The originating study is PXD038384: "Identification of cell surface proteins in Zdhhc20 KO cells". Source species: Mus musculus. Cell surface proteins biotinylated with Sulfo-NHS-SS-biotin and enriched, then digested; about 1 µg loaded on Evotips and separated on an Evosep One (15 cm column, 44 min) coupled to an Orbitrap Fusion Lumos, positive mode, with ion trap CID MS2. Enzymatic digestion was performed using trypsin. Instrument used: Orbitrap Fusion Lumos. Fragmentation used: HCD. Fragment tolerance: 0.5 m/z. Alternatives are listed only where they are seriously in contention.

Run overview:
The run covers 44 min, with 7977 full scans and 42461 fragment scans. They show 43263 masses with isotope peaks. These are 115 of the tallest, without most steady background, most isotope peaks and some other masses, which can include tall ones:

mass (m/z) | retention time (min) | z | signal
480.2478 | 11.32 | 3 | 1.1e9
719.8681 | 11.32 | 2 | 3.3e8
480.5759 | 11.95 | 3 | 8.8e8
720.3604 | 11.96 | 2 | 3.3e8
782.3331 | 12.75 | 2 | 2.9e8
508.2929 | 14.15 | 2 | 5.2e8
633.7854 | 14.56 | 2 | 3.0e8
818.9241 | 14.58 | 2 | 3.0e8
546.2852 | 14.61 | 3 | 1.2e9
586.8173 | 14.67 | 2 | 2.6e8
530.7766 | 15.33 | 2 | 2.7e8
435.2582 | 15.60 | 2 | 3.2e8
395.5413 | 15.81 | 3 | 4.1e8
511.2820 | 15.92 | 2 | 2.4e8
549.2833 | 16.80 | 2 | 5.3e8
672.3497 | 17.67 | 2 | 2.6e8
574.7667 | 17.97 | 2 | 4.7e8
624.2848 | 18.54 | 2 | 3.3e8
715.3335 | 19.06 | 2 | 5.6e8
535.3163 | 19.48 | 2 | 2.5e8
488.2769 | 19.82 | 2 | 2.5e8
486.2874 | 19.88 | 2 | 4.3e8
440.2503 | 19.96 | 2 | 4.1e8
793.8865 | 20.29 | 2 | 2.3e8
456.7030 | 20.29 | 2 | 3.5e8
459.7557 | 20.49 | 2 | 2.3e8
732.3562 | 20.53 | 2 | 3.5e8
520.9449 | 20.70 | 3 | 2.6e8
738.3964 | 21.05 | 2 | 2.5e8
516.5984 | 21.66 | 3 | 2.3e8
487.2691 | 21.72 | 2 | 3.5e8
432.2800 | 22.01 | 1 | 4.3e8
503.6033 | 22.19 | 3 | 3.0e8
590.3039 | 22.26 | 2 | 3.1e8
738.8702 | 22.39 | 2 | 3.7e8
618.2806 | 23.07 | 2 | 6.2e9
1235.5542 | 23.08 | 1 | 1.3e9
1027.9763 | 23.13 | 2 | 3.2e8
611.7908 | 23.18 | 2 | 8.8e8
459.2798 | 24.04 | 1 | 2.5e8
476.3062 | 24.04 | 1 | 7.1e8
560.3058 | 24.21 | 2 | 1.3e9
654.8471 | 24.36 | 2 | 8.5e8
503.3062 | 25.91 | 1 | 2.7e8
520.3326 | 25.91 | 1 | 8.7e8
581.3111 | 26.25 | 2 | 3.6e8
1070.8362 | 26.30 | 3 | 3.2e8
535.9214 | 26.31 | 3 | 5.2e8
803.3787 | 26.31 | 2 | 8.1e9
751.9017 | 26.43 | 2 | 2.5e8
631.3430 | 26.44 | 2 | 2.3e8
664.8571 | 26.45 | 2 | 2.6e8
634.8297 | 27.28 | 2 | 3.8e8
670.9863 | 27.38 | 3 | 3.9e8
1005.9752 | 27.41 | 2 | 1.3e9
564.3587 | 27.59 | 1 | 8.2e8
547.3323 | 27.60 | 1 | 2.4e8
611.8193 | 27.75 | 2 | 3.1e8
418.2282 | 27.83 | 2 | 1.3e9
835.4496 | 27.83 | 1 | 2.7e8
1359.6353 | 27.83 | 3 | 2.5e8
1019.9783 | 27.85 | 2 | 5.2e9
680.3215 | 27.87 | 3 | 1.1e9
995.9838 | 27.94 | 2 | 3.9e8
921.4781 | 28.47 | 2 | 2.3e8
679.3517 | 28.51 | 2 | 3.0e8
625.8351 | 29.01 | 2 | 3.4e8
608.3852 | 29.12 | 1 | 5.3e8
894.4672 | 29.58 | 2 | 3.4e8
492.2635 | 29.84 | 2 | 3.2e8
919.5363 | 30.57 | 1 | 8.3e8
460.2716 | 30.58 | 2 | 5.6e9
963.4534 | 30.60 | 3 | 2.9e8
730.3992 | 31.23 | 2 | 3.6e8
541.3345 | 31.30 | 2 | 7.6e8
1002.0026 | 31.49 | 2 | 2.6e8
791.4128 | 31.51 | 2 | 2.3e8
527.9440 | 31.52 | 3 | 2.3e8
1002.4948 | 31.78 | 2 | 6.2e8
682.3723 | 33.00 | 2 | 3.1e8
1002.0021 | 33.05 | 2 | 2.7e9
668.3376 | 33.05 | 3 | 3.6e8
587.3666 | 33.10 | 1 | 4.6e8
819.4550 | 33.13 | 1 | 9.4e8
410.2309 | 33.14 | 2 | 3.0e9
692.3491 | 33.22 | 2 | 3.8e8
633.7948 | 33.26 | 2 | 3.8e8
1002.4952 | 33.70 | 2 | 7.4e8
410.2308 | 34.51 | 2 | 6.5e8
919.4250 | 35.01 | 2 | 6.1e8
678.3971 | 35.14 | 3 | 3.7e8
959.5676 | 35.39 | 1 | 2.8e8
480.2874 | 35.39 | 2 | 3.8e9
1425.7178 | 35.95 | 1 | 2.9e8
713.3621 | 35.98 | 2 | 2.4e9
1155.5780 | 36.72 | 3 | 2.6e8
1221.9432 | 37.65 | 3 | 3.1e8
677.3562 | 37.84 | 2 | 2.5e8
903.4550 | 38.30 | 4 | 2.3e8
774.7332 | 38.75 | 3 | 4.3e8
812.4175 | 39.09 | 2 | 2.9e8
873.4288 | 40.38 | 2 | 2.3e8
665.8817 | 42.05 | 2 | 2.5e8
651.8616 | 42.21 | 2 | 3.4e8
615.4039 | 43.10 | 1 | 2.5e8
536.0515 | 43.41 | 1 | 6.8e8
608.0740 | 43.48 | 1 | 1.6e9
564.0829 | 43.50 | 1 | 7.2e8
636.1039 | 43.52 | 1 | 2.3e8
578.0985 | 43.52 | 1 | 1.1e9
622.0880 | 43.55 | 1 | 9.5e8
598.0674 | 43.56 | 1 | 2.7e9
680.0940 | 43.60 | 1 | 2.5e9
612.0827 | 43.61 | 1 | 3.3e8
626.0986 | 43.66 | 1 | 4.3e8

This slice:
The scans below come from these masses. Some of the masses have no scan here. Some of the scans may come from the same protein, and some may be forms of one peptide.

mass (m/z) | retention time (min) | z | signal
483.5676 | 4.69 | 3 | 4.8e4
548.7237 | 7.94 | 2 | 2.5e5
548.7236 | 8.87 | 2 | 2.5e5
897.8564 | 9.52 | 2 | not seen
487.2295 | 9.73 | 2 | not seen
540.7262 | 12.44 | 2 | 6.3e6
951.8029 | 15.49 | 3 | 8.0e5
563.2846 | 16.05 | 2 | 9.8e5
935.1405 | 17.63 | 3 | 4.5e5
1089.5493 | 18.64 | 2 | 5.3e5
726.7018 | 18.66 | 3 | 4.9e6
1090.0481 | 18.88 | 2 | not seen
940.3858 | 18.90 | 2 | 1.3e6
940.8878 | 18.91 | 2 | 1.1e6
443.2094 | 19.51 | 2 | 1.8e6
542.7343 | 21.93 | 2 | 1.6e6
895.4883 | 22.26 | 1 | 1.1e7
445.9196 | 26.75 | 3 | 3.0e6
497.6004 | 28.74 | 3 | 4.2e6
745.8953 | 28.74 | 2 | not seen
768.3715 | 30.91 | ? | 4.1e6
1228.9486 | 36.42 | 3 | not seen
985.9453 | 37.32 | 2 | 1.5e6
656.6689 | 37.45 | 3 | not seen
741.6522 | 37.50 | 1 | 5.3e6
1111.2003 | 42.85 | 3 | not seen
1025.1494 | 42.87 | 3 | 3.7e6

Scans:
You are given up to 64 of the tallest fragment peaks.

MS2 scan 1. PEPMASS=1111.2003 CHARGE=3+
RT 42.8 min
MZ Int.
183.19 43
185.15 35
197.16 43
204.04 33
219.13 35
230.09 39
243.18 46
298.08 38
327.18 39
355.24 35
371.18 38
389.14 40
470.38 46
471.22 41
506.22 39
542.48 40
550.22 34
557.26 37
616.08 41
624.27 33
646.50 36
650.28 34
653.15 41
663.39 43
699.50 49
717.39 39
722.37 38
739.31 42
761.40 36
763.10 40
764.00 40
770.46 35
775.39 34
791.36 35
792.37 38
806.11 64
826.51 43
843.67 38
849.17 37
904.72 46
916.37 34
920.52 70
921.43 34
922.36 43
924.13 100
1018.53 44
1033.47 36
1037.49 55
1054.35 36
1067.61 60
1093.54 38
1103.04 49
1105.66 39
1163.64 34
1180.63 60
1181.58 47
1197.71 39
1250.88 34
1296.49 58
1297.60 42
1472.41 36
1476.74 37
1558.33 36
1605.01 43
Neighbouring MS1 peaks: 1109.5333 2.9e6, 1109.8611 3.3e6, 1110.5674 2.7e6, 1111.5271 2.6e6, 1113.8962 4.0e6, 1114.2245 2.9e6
Peaks accounted for: 920.52 (b7), 1067.61 (b8), 1180.63 (b9), 1181.58 (b9 iso1), 663.39 (b5), 763.10 (b12^2+), 722.37 (y6), 921.43 (b7 iso1), 550.22 (b4)
Candidate: TRYELQEFLQDTCVEFLENHITTQNMK selected as M+1
Match probability: 0.85
Other possibilities: none

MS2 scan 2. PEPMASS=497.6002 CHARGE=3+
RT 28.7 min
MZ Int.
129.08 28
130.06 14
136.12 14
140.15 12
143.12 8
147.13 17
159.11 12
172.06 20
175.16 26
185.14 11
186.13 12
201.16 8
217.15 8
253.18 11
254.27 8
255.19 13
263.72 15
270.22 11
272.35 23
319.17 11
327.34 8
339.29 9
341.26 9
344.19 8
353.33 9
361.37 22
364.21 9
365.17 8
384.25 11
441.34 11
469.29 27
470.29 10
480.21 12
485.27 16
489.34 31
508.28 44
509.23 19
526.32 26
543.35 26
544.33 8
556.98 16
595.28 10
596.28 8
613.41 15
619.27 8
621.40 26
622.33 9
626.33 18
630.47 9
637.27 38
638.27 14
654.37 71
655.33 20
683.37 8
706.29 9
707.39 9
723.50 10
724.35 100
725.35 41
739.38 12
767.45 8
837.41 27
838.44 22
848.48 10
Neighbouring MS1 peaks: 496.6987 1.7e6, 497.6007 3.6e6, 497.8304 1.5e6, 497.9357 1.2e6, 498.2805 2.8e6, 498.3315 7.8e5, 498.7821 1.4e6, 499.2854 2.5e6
Peaks accounted for: 724.35 (y5), 654.37 (b6), 508.28 (y3), 725.35 (y5 iso1), 637.27 (y4), 837.41 (y6), 469.29 (b4), 526.32 (b5), 175.16 (y1), 655.33 (b6 iso1), 509.23 (y3 iso1), 263.72 (b5^2+), 638.27 (y4 iso1), 159.11 (imm. W), 441.34 (a4), 253.18 (b2-NH3), 270.22 (b2), 384.25 (b7^2+), 470.29 (b4 iso1), 706.29 (y5-H2O), 341.26 (b3), 619.27 (y4-H2O), 767.45 (b7), 344.19 (y2-NH3)
Candidate: LRAQGQLSEFWR
Match probability: 0.99
Other possibilities: none

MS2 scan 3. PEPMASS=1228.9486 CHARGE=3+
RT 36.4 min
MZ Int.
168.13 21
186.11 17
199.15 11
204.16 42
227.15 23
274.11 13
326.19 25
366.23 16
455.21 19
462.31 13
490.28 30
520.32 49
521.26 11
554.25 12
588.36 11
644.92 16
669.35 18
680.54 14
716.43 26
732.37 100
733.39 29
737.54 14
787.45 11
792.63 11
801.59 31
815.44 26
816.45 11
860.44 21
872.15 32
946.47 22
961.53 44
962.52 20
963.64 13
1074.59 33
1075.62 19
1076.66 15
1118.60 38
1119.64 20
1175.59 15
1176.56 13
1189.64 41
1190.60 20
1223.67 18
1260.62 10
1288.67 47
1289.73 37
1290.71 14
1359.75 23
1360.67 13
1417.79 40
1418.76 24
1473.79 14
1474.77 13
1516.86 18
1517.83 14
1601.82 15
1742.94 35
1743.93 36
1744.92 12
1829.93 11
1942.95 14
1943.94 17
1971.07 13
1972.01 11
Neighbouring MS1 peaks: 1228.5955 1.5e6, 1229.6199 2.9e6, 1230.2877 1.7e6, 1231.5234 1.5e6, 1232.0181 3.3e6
Peaks accounted for: 732.37 (y6), 520.32 (y4), 1288.67 (y11 or b12), 961.53 (y8), 1189.64 (y10), 1417.79 (y12), 1118.60 (b10), 1743.93 (y15 iso1), 1742.94 (y15), 1074.59 (y9), 872.15 (y15^2+), 801.59 (b15^2+), 490.28 (b4), 733.39 (y6 iso1), 815.44 (b7), 716.43 (b6), 1418.76 (y12 iso1), 1359.75 (b13), 946.47 (b8), 860.44 (y7), 962.52 (y8 iso1), 1190.60 (y10 iso1), 1119.64 (b10 iso1), 1075.62 (y9 iso1), 1516.86 (y13), 186.11 (a2), 1943.94 (b18 iso1), 644.92 (b12^2+ or y11^2+), 1175.59 (b11), 1601.82 (b15), 1473.79 (b14), 737.54 (b14^2+), 680.54 (b13^2+), 1517.83 (y13 iso1), 1942.95 (b18), 1360.67 (b13 iso1), 1474.77 (b14 iso1), 1971.07 (y17), 462.31 (a4), 1176.56 (b11 iso1), 787.45 (a7), 588.36 (b11^2+), 816.45 (b7 iso1), 1972.01 (y17 iso1), 521.26 (y4 iso1), 1260.62 (a12)
Candidate: GRYLPEVMGDGLANQINNPEVEVDITKPDMTIR
Match probability: 0.99
Other possibilities: none

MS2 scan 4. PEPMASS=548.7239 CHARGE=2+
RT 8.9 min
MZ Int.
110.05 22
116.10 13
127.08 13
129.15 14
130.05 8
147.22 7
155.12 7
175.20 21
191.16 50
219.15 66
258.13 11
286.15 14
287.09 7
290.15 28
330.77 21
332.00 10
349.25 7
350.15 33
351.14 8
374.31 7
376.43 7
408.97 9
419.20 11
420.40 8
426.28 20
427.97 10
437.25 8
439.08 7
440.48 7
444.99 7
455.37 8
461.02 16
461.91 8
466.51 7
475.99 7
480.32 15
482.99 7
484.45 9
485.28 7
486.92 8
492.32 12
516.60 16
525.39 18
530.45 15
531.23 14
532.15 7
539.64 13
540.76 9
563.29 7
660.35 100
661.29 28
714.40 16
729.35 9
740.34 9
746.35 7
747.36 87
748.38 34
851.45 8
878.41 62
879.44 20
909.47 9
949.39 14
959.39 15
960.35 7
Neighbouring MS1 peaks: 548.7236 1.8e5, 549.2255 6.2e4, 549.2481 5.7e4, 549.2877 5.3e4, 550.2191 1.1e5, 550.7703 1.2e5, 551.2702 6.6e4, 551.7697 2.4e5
Peaks accounted for: 660.35 (y6), 747.36 (y7), 219.15 (b2), 878.41 (y8), 191.16 (a2), 748.38 (y7 iso1), 350.15 (b3), 661.29 (y6 iso1), 290.15 (y2), 175.20 (y1), 330.77 (y6^2+), 879.44 (y8 iso1), 949.39 (y9), 539.64 (precursor-H2O^2+), 492.32 (y4), 419.20 (b4-H2O), 729.35 (y7-H2O), 351.14 (b3 iso1), 437.25 (b4), 563.29 (y5), 374.31 (y7^2+)
Candidate: M(+15.99)AMSPASDDR
Match probability: 0.99
Other possibilities: none

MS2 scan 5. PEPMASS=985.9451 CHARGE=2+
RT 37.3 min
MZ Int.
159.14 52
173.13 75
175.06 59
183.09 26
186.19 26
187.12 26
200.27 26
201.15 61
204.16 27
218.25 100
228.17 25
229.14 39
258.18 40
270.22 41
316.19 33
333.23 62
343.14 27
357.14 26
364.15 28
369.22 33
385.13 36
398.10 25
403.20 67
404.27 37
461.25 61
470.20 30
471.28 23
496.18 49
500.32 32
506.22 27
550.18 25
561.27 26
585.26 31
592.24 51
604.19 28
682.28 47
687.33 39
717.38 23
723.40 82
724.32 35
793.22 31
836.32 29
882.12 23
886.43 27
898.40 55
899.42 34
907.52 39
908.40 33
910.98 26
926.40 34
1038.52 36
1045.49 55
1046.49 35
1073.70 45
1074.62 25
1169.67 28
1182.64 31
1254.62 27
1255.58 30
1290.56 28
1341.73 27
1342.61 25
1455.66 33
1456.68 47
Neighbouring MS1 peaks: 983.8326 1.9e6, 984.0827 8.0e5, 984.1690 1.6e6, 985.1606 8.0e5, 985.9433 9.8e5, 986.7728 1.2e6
Peaks accounted for: 218.25 (y2), 723.40 (y7), 403.20 (b4), 333.23 (y3), 461.25 (y5), 175.06 (b2), 592.24 (y6), 270.22 (b3-H2O), 907.52 (y9), 404.27 (y4), 1038.52 (y10), 385.13 (b4-H2O), 724.32 (y7 iso1), 1455.66 (y14), 836.32 (y8), 1341.73 (y13), 1254.62 (y12), 200.27 (y2-H2O), 1342.61 (y13 iso1), 717.38 (b7)
Candidate: SSLDLNSSEMAIMMGADAK
Match probability: 0.99
Other possibilities: none

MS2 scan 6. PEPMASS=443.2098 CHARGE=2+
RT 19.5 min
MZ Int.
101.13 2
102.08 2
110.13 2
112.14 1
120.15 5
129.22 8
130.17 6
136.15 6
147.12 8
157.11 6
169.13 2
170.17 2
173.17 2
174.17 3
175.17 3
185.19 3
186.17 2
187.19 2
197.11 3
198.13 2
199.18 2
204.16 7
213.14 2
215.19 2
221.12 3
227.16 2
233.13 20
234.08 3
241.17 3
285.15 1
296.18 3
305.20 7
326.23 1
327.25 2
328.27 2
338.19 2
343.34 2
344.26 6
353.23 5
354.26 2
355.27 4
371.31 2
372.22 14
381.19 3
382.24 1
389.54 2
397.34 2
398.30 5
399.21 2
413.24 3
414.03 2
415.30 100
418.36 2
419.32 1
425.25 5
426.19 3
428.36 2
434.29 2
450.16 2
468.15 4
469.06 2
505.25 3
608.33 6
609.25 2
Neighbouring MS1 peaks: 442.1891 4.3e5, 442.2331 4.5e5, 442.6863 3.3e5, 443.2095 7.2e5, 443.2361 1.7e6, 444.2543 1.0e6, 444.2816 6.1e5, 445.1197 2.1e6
Peaks accounted for: 233.13 (b2), 147.12 (y1), 120.15 (imm. F), 381.19 (y3), 505.25 (b5)
Candidate: ECGKSFSK
Match probability: 0.95
Other possibilities: none

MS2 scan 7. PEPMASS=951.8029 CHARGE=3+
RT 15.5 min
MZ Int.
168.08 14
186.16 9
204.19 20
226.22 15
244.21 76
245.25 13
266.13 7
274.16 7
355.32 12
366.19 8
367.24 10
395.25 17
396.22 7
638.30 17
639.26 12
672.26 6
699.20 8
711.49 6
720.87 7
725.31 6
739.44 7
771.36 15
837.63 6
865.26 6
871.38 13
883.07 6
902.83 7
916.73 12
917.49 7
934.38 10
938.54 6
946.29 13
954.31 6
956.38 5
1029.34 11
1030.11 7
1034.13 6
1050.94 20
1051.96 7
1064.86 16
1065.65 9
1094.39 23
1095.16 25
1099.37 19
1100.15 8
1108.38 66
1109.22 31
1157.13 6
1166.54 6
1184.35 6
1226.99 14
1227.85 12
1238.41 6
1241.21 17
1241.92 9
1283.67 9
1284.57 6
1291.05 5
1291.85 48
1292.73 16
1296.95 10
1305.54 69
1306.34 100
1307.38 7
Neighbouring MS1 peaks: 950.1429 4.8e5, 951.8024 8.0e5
Peaks accounted for: nothing assigned
Candidate: no confident match

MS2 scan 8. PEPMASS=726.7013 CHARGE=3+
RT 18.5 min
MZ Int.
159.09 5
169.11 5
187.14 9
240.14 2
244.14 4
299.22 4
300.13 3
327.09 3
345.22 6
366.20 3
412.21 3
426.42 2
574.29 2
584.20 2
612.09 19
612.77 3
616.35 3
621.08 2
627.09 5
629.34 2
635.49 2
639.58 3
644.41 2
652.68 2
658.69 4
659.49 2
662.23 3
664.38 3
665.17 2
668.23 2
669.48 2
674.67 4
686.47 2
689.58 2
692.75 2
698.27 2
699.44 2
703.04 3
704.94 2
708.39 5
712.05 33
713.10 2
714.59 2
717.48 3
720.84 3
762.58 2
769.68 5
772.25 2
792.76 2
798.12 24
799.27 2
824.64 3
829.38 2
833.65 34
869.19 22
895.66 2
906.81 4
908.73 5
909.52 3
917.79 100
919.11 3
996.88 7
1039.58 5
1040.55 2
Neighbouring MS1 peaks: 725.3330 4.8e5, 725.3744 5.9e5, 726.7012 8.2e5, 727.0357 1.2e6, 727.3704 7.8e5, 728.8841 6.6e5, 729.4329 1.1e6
Peaks accounted for: 917.79 (y19^2+), 833.65 (y17^2+), 712.05 (y14^2+), 798.12 (y16^2+), 869.19 (y18^2+), 612.09 (y19^3+), 187.14 (b2), 345.22 (b4), 627.09 (y12^2+), 159.09 (a2), 169.11 (b2-H2O), 769.68 (y15^2+), 1039.58 (y10), 829.38 (y8), 1040.55 (y10 iso1), 574.29 (y5)
Candidate: GEGTPAAGDGLGRPLGPTPSQSR
Match probability: 0.99
Other possibilities: none

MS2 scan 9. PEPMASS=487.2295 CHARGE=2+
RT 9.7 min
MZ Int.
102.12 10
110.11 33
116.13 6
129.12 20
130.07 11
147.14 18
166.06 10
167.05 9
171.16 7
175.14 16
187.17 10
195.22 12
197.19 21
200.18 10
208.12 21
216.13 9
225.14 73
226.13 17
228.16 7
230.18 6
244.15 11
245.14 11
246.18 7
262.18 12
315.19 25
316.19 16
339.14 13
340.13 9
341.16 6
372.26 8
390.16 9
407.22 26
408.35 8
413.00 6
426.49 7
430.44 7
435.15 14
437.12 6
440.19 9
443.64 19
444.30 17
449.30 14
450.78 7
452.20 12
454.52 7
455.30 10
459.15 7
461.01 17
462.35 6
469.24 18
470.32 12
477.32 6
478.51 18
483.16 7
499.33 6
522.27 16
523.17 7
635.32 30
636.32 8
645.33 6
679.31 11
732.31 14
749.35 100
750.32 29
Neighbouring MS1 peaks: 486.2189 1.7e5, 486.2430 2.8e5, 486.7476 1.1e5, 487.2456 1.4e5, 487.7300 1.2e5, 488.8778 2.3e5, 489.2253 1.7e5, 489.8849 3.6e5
Peaks accounted for: 749.35 (y6), 225.14 (b2), 110.11 (imm. H), 635.32 (y5), 750.32 (y6 iso1), 407.22 (y3), 197.19 (a2), 478.51 (precursor-H2O^2+), 522.27 (y4), 175.14 (y1), 732.31 (y6-NH3), 339.14 (b3), 452.20 (b4), 390.16 (y3-NH3), 636.32 (y5 iso1), 408.35 (y3 iso1), 523.17 (y4 iso1)
Candidate: SHNLDMTR
Match probability: 0.99
Other possibilities: none

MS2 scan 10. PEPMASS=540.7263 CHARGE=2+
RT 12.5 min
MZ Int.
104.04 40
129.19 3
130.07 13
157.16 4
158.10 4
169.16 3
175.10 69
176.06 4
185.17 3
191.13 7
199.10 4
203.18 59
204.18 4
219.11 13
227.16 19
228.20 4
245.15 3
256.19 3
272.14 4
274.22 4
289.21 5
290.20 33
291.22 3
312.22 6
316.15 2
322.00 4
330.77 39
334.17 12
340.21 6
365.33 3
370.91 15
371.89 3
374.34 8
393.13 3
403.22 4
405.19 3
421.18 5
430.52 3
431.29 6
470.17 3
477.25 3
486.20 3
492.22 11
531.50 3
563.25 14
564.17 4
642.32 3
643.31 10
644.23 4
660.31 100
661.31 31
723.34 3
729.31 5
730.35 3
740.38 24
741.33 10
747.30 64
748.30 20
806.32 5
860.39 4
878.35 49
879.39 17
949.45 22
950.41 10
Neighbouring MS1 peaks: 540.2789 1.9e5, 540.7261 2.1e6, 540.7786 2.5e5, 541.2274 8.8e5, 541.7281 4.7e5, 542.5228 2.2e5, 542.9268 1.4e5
Compared with scan 4, this peptide measures about 16.00 Da lighter. The peaks in common include scan 4's y4, y5, y6, y6^2+, y7, y7^2+, y8 and y9. Shifted by that mass: that scan's b2 to 203.18, b3 to 334.17, b4 to 421.18.
Peaks accounted for: 660.31 (y6), 175.10 (y1 or a2), 747.30 (y7), 203.18 (b2), 878.35 (y8), 330.77 (y6^2+), 290.20 (y2), 661.31 (y6 iso1), 949.45 (y9), 748.30 (y7 iso1), 879.39 (y8 iso1), 563.25 (y5), 334.17 (b3), 492.22 (y4), 950.41 (y9 iso1), 643.31 (y6-NH3), 374.34 (y7^2+), 421.18 (b4), 729.31 (y7-H2O), 644.23 (y6-NH3 iso1), 564.17 (y5 iso1), 158.10 (y1-NH3), 157.16 (y1-H2O), 272.14 (y2-H2O), 403.22 (b4-H2O), 860.39 (y8-H2O), 185.17 (b2-H2O), 393.13 (a4), 642.32 (y6-H2O), 405.19 (y3), 316.15 (b3-H2O)
Candidate: MAMSPASDDR
Match probability: 0.99
Other possibilities: none

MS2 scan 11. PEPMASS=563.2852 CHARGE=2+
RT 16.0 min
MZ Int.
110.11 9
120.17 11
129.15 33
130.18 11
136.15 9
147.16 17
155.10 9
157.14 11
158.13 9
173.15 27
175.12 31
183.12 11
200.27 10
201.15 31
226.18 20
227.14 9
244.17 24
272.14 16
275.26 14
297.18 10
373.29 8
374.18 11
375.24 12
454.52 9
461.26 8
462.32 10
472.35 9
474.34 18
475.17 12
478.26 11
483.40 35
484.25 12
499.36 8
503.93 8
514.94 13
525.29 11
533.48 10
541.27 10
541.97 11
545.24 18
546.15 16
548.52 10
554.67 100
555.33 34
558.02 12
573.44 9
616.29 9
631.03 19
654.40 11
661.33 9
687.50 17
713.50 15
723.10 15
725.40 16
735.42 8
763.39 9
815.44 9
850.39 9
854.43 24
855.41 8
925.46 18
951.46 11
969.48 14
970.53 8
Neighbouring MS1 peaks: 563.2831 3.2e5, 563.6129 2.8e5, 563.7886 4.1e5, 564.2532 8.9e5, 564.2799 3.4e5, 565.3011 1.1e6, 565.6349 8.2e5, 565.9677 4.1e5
Peaks accounted for: 554.67 (precursor-H2O^2+), 129.15 (a1), 175.12 (y1), 854.43 (y8), 244.17 (a2), 272.14 (b2), 969.48 (y9), 120.17 (imm. F), 654.40 (y6), 157.14 (y1-H2O), 951.46 (b9), 850.39 (b8), 616.29 (b6), 472.35 (b4), 763.39 (b7), 970.53 (y9 iso1), 855.41 (y8 iso1)
Candidate: RDSLGSFSTR
Match probability: 0.99
Other possibilities: none

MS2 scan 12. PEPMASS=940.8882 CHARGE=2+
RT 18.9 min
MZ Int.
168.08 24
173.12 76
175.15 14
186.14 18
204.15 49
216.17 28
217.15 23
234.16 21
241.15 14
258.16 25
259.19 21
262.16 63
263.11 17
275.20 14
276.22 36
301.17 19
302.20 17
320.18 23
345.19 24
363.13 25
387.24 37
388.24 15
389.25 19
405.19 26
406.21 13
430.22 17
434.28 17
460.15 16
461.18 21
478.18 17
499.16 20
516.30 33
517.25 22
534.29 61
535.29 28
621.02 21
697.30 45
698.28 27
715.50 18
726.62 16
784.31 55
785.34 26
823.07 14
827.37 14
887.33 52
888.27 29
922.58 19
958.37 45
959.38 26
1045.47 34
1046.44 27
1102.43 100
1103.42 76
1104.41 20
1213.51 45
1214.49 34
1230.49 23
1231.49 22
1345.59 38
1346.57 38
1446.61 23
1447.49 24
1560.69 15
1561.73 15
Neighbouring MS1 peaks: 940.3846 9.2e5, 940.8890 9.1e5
Peaks accounted for: 1102.43 (y10), 173.12 (b2), 1103.42 (y10 iso1), 534.29 (y4), 784.31 (y6), 887.33 (y7), 958.37 (y8), 697.30 (y5), 1213.51 (y11-NH3), 1346.57 (b13), 1345.59 (y12), 387.24 (y3-H2O), 276.22 (y2), 1045.47 (y9), 1214.49 (y11-NH3 iso1), 888.27 (y7 iso1), 535.29 (b5), 1046.44 (y9 iso1), 405.19 (y3), 785.34 (y6 iso1), 959.38 (y8 iso1), 258.16 (y2-H2O), 1230.49 (y11), 320.18 (b3), 1446.61 (y13), 1231.49 (y11 iso1), 434.28 (b4), 1560.69 (y14), 1561.73 (y14 iso1)
Candidate: TAFNTDQGSACSYEEEK selected as M+1
Match probability: 0.99
Other possibilities: none

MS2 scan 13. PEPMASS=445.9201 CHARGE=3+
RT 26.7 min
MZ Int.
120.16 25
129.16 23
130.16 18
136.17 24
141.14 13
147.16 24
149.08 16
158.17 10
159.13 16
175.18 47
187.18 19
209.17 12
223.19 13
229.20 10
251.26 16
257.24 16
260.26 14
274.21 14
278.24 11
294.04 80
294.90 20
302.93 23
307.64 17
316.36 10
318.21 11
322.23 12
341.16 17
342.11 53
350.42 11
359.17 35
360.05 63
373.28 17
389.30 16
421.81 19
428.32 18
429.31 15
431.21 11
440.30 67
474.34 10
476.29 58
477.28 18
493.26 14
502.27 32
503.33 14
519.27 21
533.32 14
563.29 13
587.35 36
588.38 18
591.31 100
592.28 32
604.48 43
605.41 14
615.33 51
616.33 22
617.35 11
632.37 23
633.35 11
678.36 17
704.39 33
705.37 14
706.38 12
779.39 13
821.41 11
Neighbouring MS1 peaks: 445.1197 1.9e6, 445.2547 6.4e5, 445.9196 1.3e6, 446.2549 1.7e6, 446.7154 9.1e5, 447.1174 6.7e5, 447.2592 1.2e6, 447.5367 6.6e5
Peaks accounted for: nothing assigned
Candidate: not identified

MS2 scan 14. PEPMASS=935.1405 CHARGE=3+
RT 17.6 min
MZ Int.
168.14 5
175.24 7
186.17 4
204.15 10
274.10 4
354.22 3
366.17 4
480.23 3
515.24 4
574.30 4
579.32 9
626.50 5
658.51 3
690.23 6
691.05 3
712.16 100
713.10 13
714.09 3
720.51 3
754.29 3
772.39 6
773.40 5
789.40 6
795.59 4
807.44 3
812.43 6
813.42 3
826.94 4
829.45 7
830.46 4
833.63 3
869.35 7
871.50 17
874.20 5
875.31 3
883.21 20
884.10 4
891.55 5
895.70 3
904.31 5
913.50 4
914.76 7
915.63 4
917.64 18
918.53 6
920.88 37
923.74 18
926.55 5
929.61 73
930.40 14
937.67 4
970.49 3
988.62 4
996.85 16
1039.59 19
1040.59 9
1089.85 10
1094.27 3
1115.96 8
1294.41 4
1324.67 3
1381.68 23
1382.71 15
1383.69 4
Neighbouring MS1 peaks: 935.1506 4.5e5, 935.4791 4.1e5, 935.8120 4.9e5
Relative to scan 8, the neutral mass is about 625.32 Da heavier. Shared peaks include scan 8's y5, y8, y10, y14^2+, y17^2+ and y19^2+. Moved by the same mass: that scan's b4 to 970.49 (b11 here).
Peaks accounted for: 712.16 (y14^2+), 929.61 (precursor-H2O^3+), 1381.68 (b16), 883.21 (b20^2+), 1039.59 (y10), 917.64 (y19^2+), 871.50 (b29-H2O^3+ or b29-NH3^3+), 996.85 (y21^2+), 1382.71 (b16 iso1), 1089.85 (y23^2+), 1040.59 (y10 iso1), 1115.96 (b25^2+), 829.45 (y8), 175.24 (y1), 772.39 (y7), 626.50 (b7), 574.30 (y5), 830.46 (y8 iso1), 833.63 (y17^2+), 354.22 (b5-NH3), 970.49 (b11)
Candidate: QAGGGVRGEGTPAAGDGLGRPLGPTPSQSR
Match probability: 0.90
Other possibilities: none

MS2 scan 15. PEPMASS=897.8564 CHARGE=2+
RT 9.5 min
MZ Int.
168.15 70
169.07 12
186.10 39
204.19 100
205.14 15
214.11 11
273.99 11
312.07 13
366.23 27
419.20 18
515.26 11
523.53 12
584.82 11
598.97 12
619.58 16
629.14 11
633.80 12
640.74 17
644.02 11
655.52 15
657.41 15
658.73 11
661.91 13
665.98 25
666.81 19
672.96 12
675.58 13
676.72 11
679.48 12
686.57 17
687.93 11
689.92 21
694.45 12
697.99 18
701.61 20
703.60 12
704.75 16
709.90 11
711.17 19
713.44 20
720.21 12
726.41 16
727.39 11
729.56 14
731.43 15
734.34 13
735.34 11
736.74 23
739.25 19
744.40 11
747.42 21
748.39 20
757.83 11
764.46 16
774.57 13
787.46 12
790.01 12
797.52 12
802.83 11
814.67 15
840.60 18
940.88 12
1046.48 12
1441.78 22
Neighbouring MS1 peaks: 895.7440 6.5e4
Peaks accounted for: nothing assigned
Candidate: unidentified

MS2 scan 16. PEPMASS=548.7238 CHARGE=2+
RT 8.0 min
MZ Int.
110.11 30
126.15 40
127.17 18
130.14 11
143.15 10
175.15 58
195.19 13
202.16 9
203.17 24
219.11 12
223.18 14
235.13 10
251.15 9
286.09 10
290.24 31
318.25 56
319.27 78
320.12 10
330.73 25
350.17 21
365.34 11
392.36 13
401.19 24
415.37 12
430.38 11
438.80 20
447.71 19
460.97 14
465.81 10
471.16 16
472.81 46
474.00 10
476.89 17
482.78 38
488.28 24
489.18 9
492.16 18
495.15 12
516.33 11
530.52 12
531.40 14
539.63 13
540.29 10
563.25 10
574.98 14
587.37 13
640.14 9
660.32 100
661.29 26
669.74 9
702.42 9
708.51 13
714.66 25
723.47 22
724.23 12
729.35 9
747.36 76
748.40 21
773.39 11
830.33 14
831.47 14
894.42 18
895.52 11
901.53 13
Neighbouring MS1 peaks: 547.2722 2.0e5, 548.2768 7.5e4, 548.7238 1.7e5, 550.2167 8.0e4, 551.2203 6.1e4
Same precursor as scan 4. A modification may sit on another residue here, which would move the fragments between the two sites. The peaks in common include scan 4's b3, y2, y4, y5, y6, y6^2+ and y7.
Peaks accounted for: 660.32 (y6), 747.36 (y7), 175.15 (y1 or a2), 290.24 (y2), 661.29 (y6 iso1), 330.73 (y6^2+), 203.17 (b2), 748.40 (y7 iso1), 350.17 (b3), 447.71 (y8^2+), 894.42 (y8), 492.16 (y4), 516.33 (b5-H2O), 895.52 (y8 iso1), 563.25 (y5), 729.35 (y7-H2O)
Candidate: MAM(+15.99)SPASDDR
Match probability: 0.98
Other possibilities: none

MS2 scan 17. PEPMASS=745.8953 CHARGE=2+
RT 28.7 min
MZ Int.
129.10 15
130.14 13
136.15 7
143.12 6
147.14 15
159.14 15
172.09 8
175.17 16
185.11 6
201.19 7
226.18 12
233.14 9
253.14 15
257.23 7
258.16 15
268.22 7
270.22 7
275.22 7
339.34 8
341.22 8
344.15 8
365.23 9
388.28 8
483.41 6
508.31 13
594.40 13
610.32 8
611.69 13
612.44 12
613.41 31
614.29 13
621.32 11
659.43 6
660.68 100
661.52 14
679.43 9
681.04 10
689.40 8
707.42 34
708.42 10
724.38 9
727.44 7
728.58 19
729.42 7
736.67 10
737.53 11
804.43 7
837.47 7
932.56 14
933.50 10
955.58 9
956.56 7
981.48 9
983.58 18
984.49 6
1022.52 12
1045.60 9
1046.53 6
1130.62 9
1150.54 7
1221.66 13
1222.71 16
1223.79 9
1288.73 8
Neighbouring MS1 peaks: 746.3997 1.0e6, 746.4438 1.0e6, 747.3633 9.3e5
The same neutral mass as scan 2, in a different charge state and at about the same time. The peaks in common include scan 2's b2, b3, y1 and y5.
Peaks accounted for: 707.42 (y5-NH3), 983.58 (b9), 175.17 (y1), 253.14 (b2-NH3), 159.14 (imm. W), 508.31 (y3 or b5-H2O), 1221.66 (y10), 1022.52 (y8), 708.42 (y5-NH3 iso1), 955.58 (a9), 1130.62 (b10), 724.38 (y5), 1288.73 (a11), 689.40 (y11^2+), 341.22 (b3), 344.15 (y2-NH3), 270.22 (b2), 1150.54 (y9), 984.49 (b9 iso1)
Candidate: LRAQGQLSEFWR
Match probability: 0.99
Other possibilities: none

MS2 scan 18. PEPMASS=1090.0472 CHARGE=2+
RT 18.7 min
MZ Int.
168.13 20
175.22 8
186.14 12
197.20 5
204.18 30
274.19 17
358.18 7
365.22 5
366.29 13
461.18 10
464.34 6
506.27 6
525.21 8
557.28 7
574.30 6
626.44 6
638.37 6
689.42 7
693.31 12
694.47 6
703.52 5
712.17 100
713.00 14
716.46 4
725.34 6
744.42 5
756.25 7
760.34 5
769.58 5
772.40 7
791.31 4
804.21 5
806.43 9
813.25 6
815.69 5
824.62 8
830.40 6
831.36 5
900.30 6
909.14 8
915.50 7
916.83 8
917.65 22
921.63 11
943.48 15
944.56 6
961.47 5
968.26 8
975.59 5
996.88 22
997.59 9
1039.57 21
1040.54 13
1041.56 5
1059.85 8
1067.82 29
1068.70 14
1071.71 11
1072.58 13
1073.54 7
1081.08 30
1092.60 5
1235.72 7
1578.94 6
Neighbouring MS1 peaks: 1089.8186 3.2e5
Peaks accounted for: 712.17 (y14^2+), 917.65 (y19^2+), 996.88 (y21^2+), 1039.57 (y10), 1040.54 (y10 iso1), 175.22 (y1), 968.26 (y20^2+), 824.62 (y17-H2O^2+), 772.40 (y7), 756.25 (b9), 1235.72 (y12-NH3), 557.28 (y5-NH3), 574.30 (y5), 813.25 (b10), 769.58 (y15^2+)
Candidate: GEGTPAAGDGLGRPLGPTPSQSR selected as M+1
Match probability: 0.98
Other possibilities: none

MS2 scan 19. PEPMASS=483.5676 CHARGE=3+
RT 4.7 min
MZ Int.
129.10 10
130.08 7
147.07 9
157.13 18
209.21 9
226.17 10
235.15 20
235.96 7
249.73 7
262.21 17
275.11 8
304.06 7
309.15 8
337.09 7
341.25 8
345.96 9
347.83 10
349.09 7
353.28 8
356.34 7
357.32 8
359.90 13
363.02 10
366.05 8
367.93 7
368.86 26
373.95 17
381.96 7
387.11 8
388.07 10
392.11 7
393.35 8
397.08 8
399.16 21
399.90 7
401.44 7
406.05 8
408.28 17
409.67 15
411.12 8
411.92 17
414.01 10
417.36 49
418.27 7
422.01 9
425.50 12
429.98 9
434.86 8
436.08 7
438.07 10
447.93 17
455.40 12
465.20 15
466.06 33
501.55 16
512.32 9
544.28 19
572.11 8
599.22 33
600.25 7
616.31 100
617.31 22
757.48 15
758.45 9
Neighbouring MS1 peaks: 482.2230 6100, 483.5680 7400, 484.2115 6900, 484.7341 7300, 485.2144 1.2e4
Peaks accounted for: 616.31 (b5), 417.36 (y7^2+), 599.22 (y5), 368.86 (y6^2+), 617.31 (b5 iso1), 399.16 (y3), 262.21 (y2), 129.10 (a1 or y1-H2O), 147.07 (y1), 512.32 (y4), 357.32 (b6^2+), 600.25 (y5 iso1)
Candidate: RESQDPHSIHDK
Match probability: 0.99
Other possibilities: none

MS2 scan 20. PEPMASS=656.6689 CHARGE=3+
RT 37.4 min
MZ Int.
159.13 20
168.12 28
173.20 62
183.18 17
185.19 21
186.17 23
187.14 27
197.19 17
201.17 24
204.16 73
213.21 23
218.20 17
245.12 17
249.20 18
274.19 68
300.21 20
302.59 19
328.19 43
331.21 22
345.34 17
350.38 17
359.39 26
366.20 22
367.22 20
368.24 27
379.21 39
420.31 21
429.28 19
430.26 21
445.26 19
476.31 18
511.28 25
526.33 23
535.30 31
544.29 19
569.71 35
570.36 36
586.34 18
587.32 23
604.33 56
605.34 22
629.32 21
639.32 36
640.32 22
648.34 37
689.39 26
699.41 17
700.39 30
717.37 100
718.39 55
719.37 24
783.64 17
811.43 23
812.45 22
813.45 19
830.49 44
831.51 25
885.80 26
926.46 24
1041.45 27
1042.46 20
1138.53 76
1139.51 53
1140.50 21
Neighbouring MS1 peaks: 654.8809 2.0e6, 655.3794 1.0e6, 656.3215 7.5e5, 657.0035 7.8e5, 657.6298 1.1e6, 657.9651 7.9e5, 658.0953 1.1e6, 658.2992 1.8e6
Peaks accounted for: 717.37 (b6 or b12^2+), 1138.53 (y10), 204.16 (y2), 604.33 (b5), 1139.51 (y10 iso1), 830.49 (b7), 379.21 (b3), 648.34 (y6), 569.71 (y10^2+), 535.30 (y5), 700.39 (b6-NH3), 1041.45 (y9), 187.14 (y2-NH3), 689.39 (a6), 359.39 (b6^2+), 831.51 (b7 iso1), 926.46 (y8), 587.32 (b5-NH3), 186.17 (y2-H2O), 811.43 (y7), 605.34 (b5 iso1), 420.31 (y4), 300.21 (y3-NH3), 159.13 (y3^2+), 1042.46 (y9 iso1), 302.59 (b5^2+), 476.31 (b4), 586.34 (b5-H2O), 699.41 (b6-H2O)
Candidate: QLHPQLLPDDYLDCLGK
Match probability: 0.99
Other possibilities: none

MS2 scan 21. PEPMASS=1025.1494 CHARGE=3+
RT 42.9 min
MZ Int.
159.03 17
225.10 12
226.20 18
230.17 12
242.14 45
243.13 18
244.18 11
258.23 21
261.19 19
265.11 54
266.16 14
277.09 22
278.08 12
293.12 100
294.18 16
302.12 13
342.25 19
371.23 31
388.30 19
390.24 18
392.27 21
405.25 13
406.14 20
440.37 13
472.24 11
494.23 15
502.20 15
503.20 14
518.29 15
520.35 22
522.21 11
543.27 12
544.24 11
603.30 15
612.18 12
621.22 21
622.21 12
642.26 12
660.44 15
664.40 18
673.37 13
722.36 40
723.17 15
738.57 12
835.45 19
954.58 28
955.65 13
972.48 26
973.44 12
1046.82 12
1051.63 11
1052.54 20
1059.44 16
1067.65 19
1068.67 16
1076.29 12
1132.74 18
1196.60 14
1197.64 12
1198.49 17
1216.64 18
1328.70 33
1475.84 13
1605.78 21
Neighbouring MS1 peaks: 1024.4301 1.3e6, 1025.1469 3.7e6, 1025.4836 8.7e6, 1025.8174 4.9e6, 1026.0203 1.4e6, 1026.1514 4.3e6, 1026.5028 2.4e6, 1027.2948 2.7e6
Peaks accounted for: 293.12 (b2), 265.11 (a2), 722.36 (y6), 1328.70 (y11), 954.58 (y16^2+), 972.48 (y8), 520.35 (y4), 621.22 (y5), 392.27 (y3), 406.14 (b3), 835.45 (y7), 1132.74 (y19^2+), 502.20 (y4-H2O), 603.30 (y5-H2O or y15^3+), 723.17 (y6 iso1), 1475.84 (y12), 1076.29 (y18^2+), 738.57 (y12^2+), 973.44 (y8 iso1), 1051.63 (b17^2+ or b8)
Candidate: YELQEFLQDTCVEFLENHITTQNMK
Match probability: 0.99
Other possibilities: none

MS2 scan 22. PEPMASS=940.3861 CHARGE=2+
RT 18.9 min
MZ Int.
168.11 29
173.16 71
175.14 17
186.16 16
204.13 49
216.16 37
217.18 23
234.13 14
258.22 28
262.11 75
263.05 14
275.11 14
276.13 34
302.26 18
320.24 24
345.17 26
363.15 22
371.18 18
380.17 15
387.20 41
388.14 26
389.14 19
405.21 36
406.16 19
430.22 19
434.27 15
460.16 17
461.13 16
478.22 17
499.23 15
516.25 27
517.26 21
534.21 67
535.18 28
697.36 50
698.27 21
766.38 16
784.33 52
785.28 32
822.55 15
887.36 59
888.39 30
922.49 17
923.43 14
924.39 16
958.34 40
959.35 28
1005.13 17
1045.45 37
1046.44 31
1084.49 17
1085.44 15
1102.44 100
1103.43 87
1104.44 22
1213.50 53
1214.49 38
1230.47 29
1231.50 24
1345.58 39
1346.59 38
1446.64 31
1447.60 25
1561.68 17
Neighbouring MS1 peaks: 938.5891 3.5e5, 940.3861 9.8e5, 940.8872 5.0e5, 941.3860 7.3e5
Peaks accounted for: 1102.44 (y10), 1103.43 (y10 iso1), 173.16 (b2), 534.21 (y4), 887.36 (y7), 1213.50 (y11-NH3), 784.33 (y6), 697.36 (y5), 387.20 (y3-H2O), 958.34 (y8), 1345.58 (y12), 1214.49 (y11-NH3 iso1), 1045.45 (y9), 405.21 (y3), 276.13 (y2), 785.28 (y6 iso1), 1446.64 (y13), 888.39 (y7 iso1), 1230.47 (y11), 258.22 (y2-H2O), 959.35 (y8 iso1), 516.25 (y4-H2O), 1447.60 (y13 iso1), 1231.50 (y11 iso1), 320.24 (b3), 698.27 (y5 iso1), 302.26 (b3-H2O), 922.49 (b9), 1084.49 (y10-H2O), 766.38 (y6-H2O), 434.27 (b4)
Candidate: TAFNTDQGSACSYEEEK
Match probability: 0.99
Other possibilities: none

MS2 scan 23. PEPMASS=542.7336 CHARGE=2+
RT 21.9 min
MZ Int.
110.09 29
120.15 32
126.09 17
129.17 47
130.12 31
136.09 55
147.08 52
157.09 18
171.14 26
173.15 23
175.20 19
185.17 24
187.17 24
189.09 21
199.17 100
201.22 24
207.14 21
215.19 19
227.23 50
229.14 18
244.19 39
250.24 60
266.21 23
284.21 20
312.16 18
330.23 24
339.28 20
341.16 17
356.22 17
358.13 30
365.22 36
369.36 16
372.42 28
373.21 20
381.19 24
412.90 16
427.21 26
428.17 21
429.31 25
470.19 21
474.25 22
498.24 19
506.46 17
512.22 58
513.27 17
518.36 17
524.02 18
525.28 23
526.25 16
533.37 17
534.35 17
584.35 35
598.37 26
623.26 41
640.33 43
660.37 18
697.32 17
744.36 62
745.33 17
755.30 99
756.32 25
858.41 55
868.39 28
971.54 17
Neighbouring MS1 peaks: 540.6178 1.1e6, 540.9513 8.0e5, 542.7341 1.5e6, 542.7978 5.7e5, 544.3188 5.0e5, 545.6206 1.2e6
Peaks accounted for: 199.17 (b2-H2O), 755.30 (y6), 250.24 (y2), 512.22 (y4), 147.08 (y1), 129.17 (y1-H2O), 640.33 (y5), 365.22 (y3), 120.15 (imm. F), 868.39 (y7), 427.21 (b4-H2O), 756.32 (y6 iso1), 330.23 (b3), 189.09 (a2), 312.16 (b3-H2O), 513.27 (y4 iso1)
Candidate: ESLDQFDCK
Match probability: 0.99
Other possibilities: none

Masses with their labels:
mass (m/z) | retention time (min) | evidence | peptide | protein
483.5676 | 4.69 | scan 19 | RESQDPHSIHDK | Tnks1bp1
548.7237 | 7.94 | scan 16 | MAM(+15.99)SPASDDR | Gpc1
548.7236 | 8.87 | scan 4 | M(+15.99)AMSPASDDR | Gpc1
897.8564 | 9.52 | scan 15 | unknown | -
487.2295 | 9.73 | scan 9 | SHNLDMTR | Ctse
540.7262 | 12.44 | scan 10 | MAMSPASDDR | Gpc1
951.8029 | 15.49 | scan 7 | unknown | -
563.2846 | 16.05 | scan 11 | RDSLGSFSTR | Tnks1bp1
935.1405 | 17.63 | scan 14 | QAGGGVRGEGTPAAGDGLGRPLGPTPSQSR | Slc12a2
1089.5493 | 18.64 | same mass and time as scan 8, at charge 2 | GEGTPAAGDGLGRPLGPTPSQSR | Slc12a2
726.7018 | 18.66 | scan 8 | GEGTPAAGDGLGRPLGPTPSQSR | Slc12a2
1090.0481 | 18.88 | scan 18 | GEGTPAAGDGLGRPLGPTPSQSR selected as M+1 | Slc12a2
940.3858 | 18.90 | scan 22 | TAFNTDQGSACSYEEEK | Cd47 (or a close relative)
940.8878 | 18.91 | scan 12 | TAFNTDQGSACSYEEEK selected as M+1 | Cd47 (or a close relative)
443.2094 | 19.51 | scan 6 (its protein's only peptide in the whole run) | ECGKSFSK | Zfp715 (rests on one peptide)
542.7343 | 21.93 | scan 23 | ESLDQFDCK | Xpo5
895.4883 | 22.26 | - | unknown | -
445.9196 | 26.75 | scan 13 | unknown | -
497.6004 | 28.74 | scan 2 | LRAQGQLSEFWR | Ctse
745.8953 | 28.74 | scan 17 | LRAQGQLSEFWR | Ctse
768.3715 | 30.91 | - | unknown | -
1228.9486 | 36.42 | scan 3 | GRYLPEVMGDGLANQINNPEVEVDITKPDMTIR | Gpc1
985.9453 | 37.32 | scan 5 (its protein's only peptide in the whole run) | SSLDLNSSEMAIMMGADAK | Dennd4c (rests on one peptide)
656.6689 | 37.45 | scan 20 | QLHPQLLPDDYLDCLGK | Gpc1
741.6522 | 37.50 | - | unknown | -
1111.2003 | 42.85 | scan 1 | TRYELQEFLQDTCVEFLENHITTQNMK selected as M+1 | Procr
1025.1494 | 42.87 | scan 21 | YELQEFLQDTCVEFLENHITTQNMK | Procr

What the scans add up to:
- Scans 1 and 21: 2 peptides of Endothelial protein C receptor (Procr, Q64695). These scans cover residues 178-204 of its 242 residues.
- Scans 2, 9 and 17: 2 peptides of Cathepsin E (Ctse, P70269). These scans cover residues 37-56 of its 397 residues.
- Scans 3, 4, 10, 16 and 20: 3 peptides of Glypican-1 (Gpc1, Q9QZF2). These scans cover residues 177-193, 404-413 and 421-453 of its 557 residues.
- Scans 8, 14 and 18: 2 peptides of Solute carrier family 12 member 2 (Slc12a2, P55012). These scans cover residues 48-77 of its 1205 residues.
- Scans 11 and 19: 2 peptides of 182 kDa tankyrase-1-binding protein (Tnks1bp1, P58871). These scans cover residues 843-854 and 864-873 of its 1720 residues.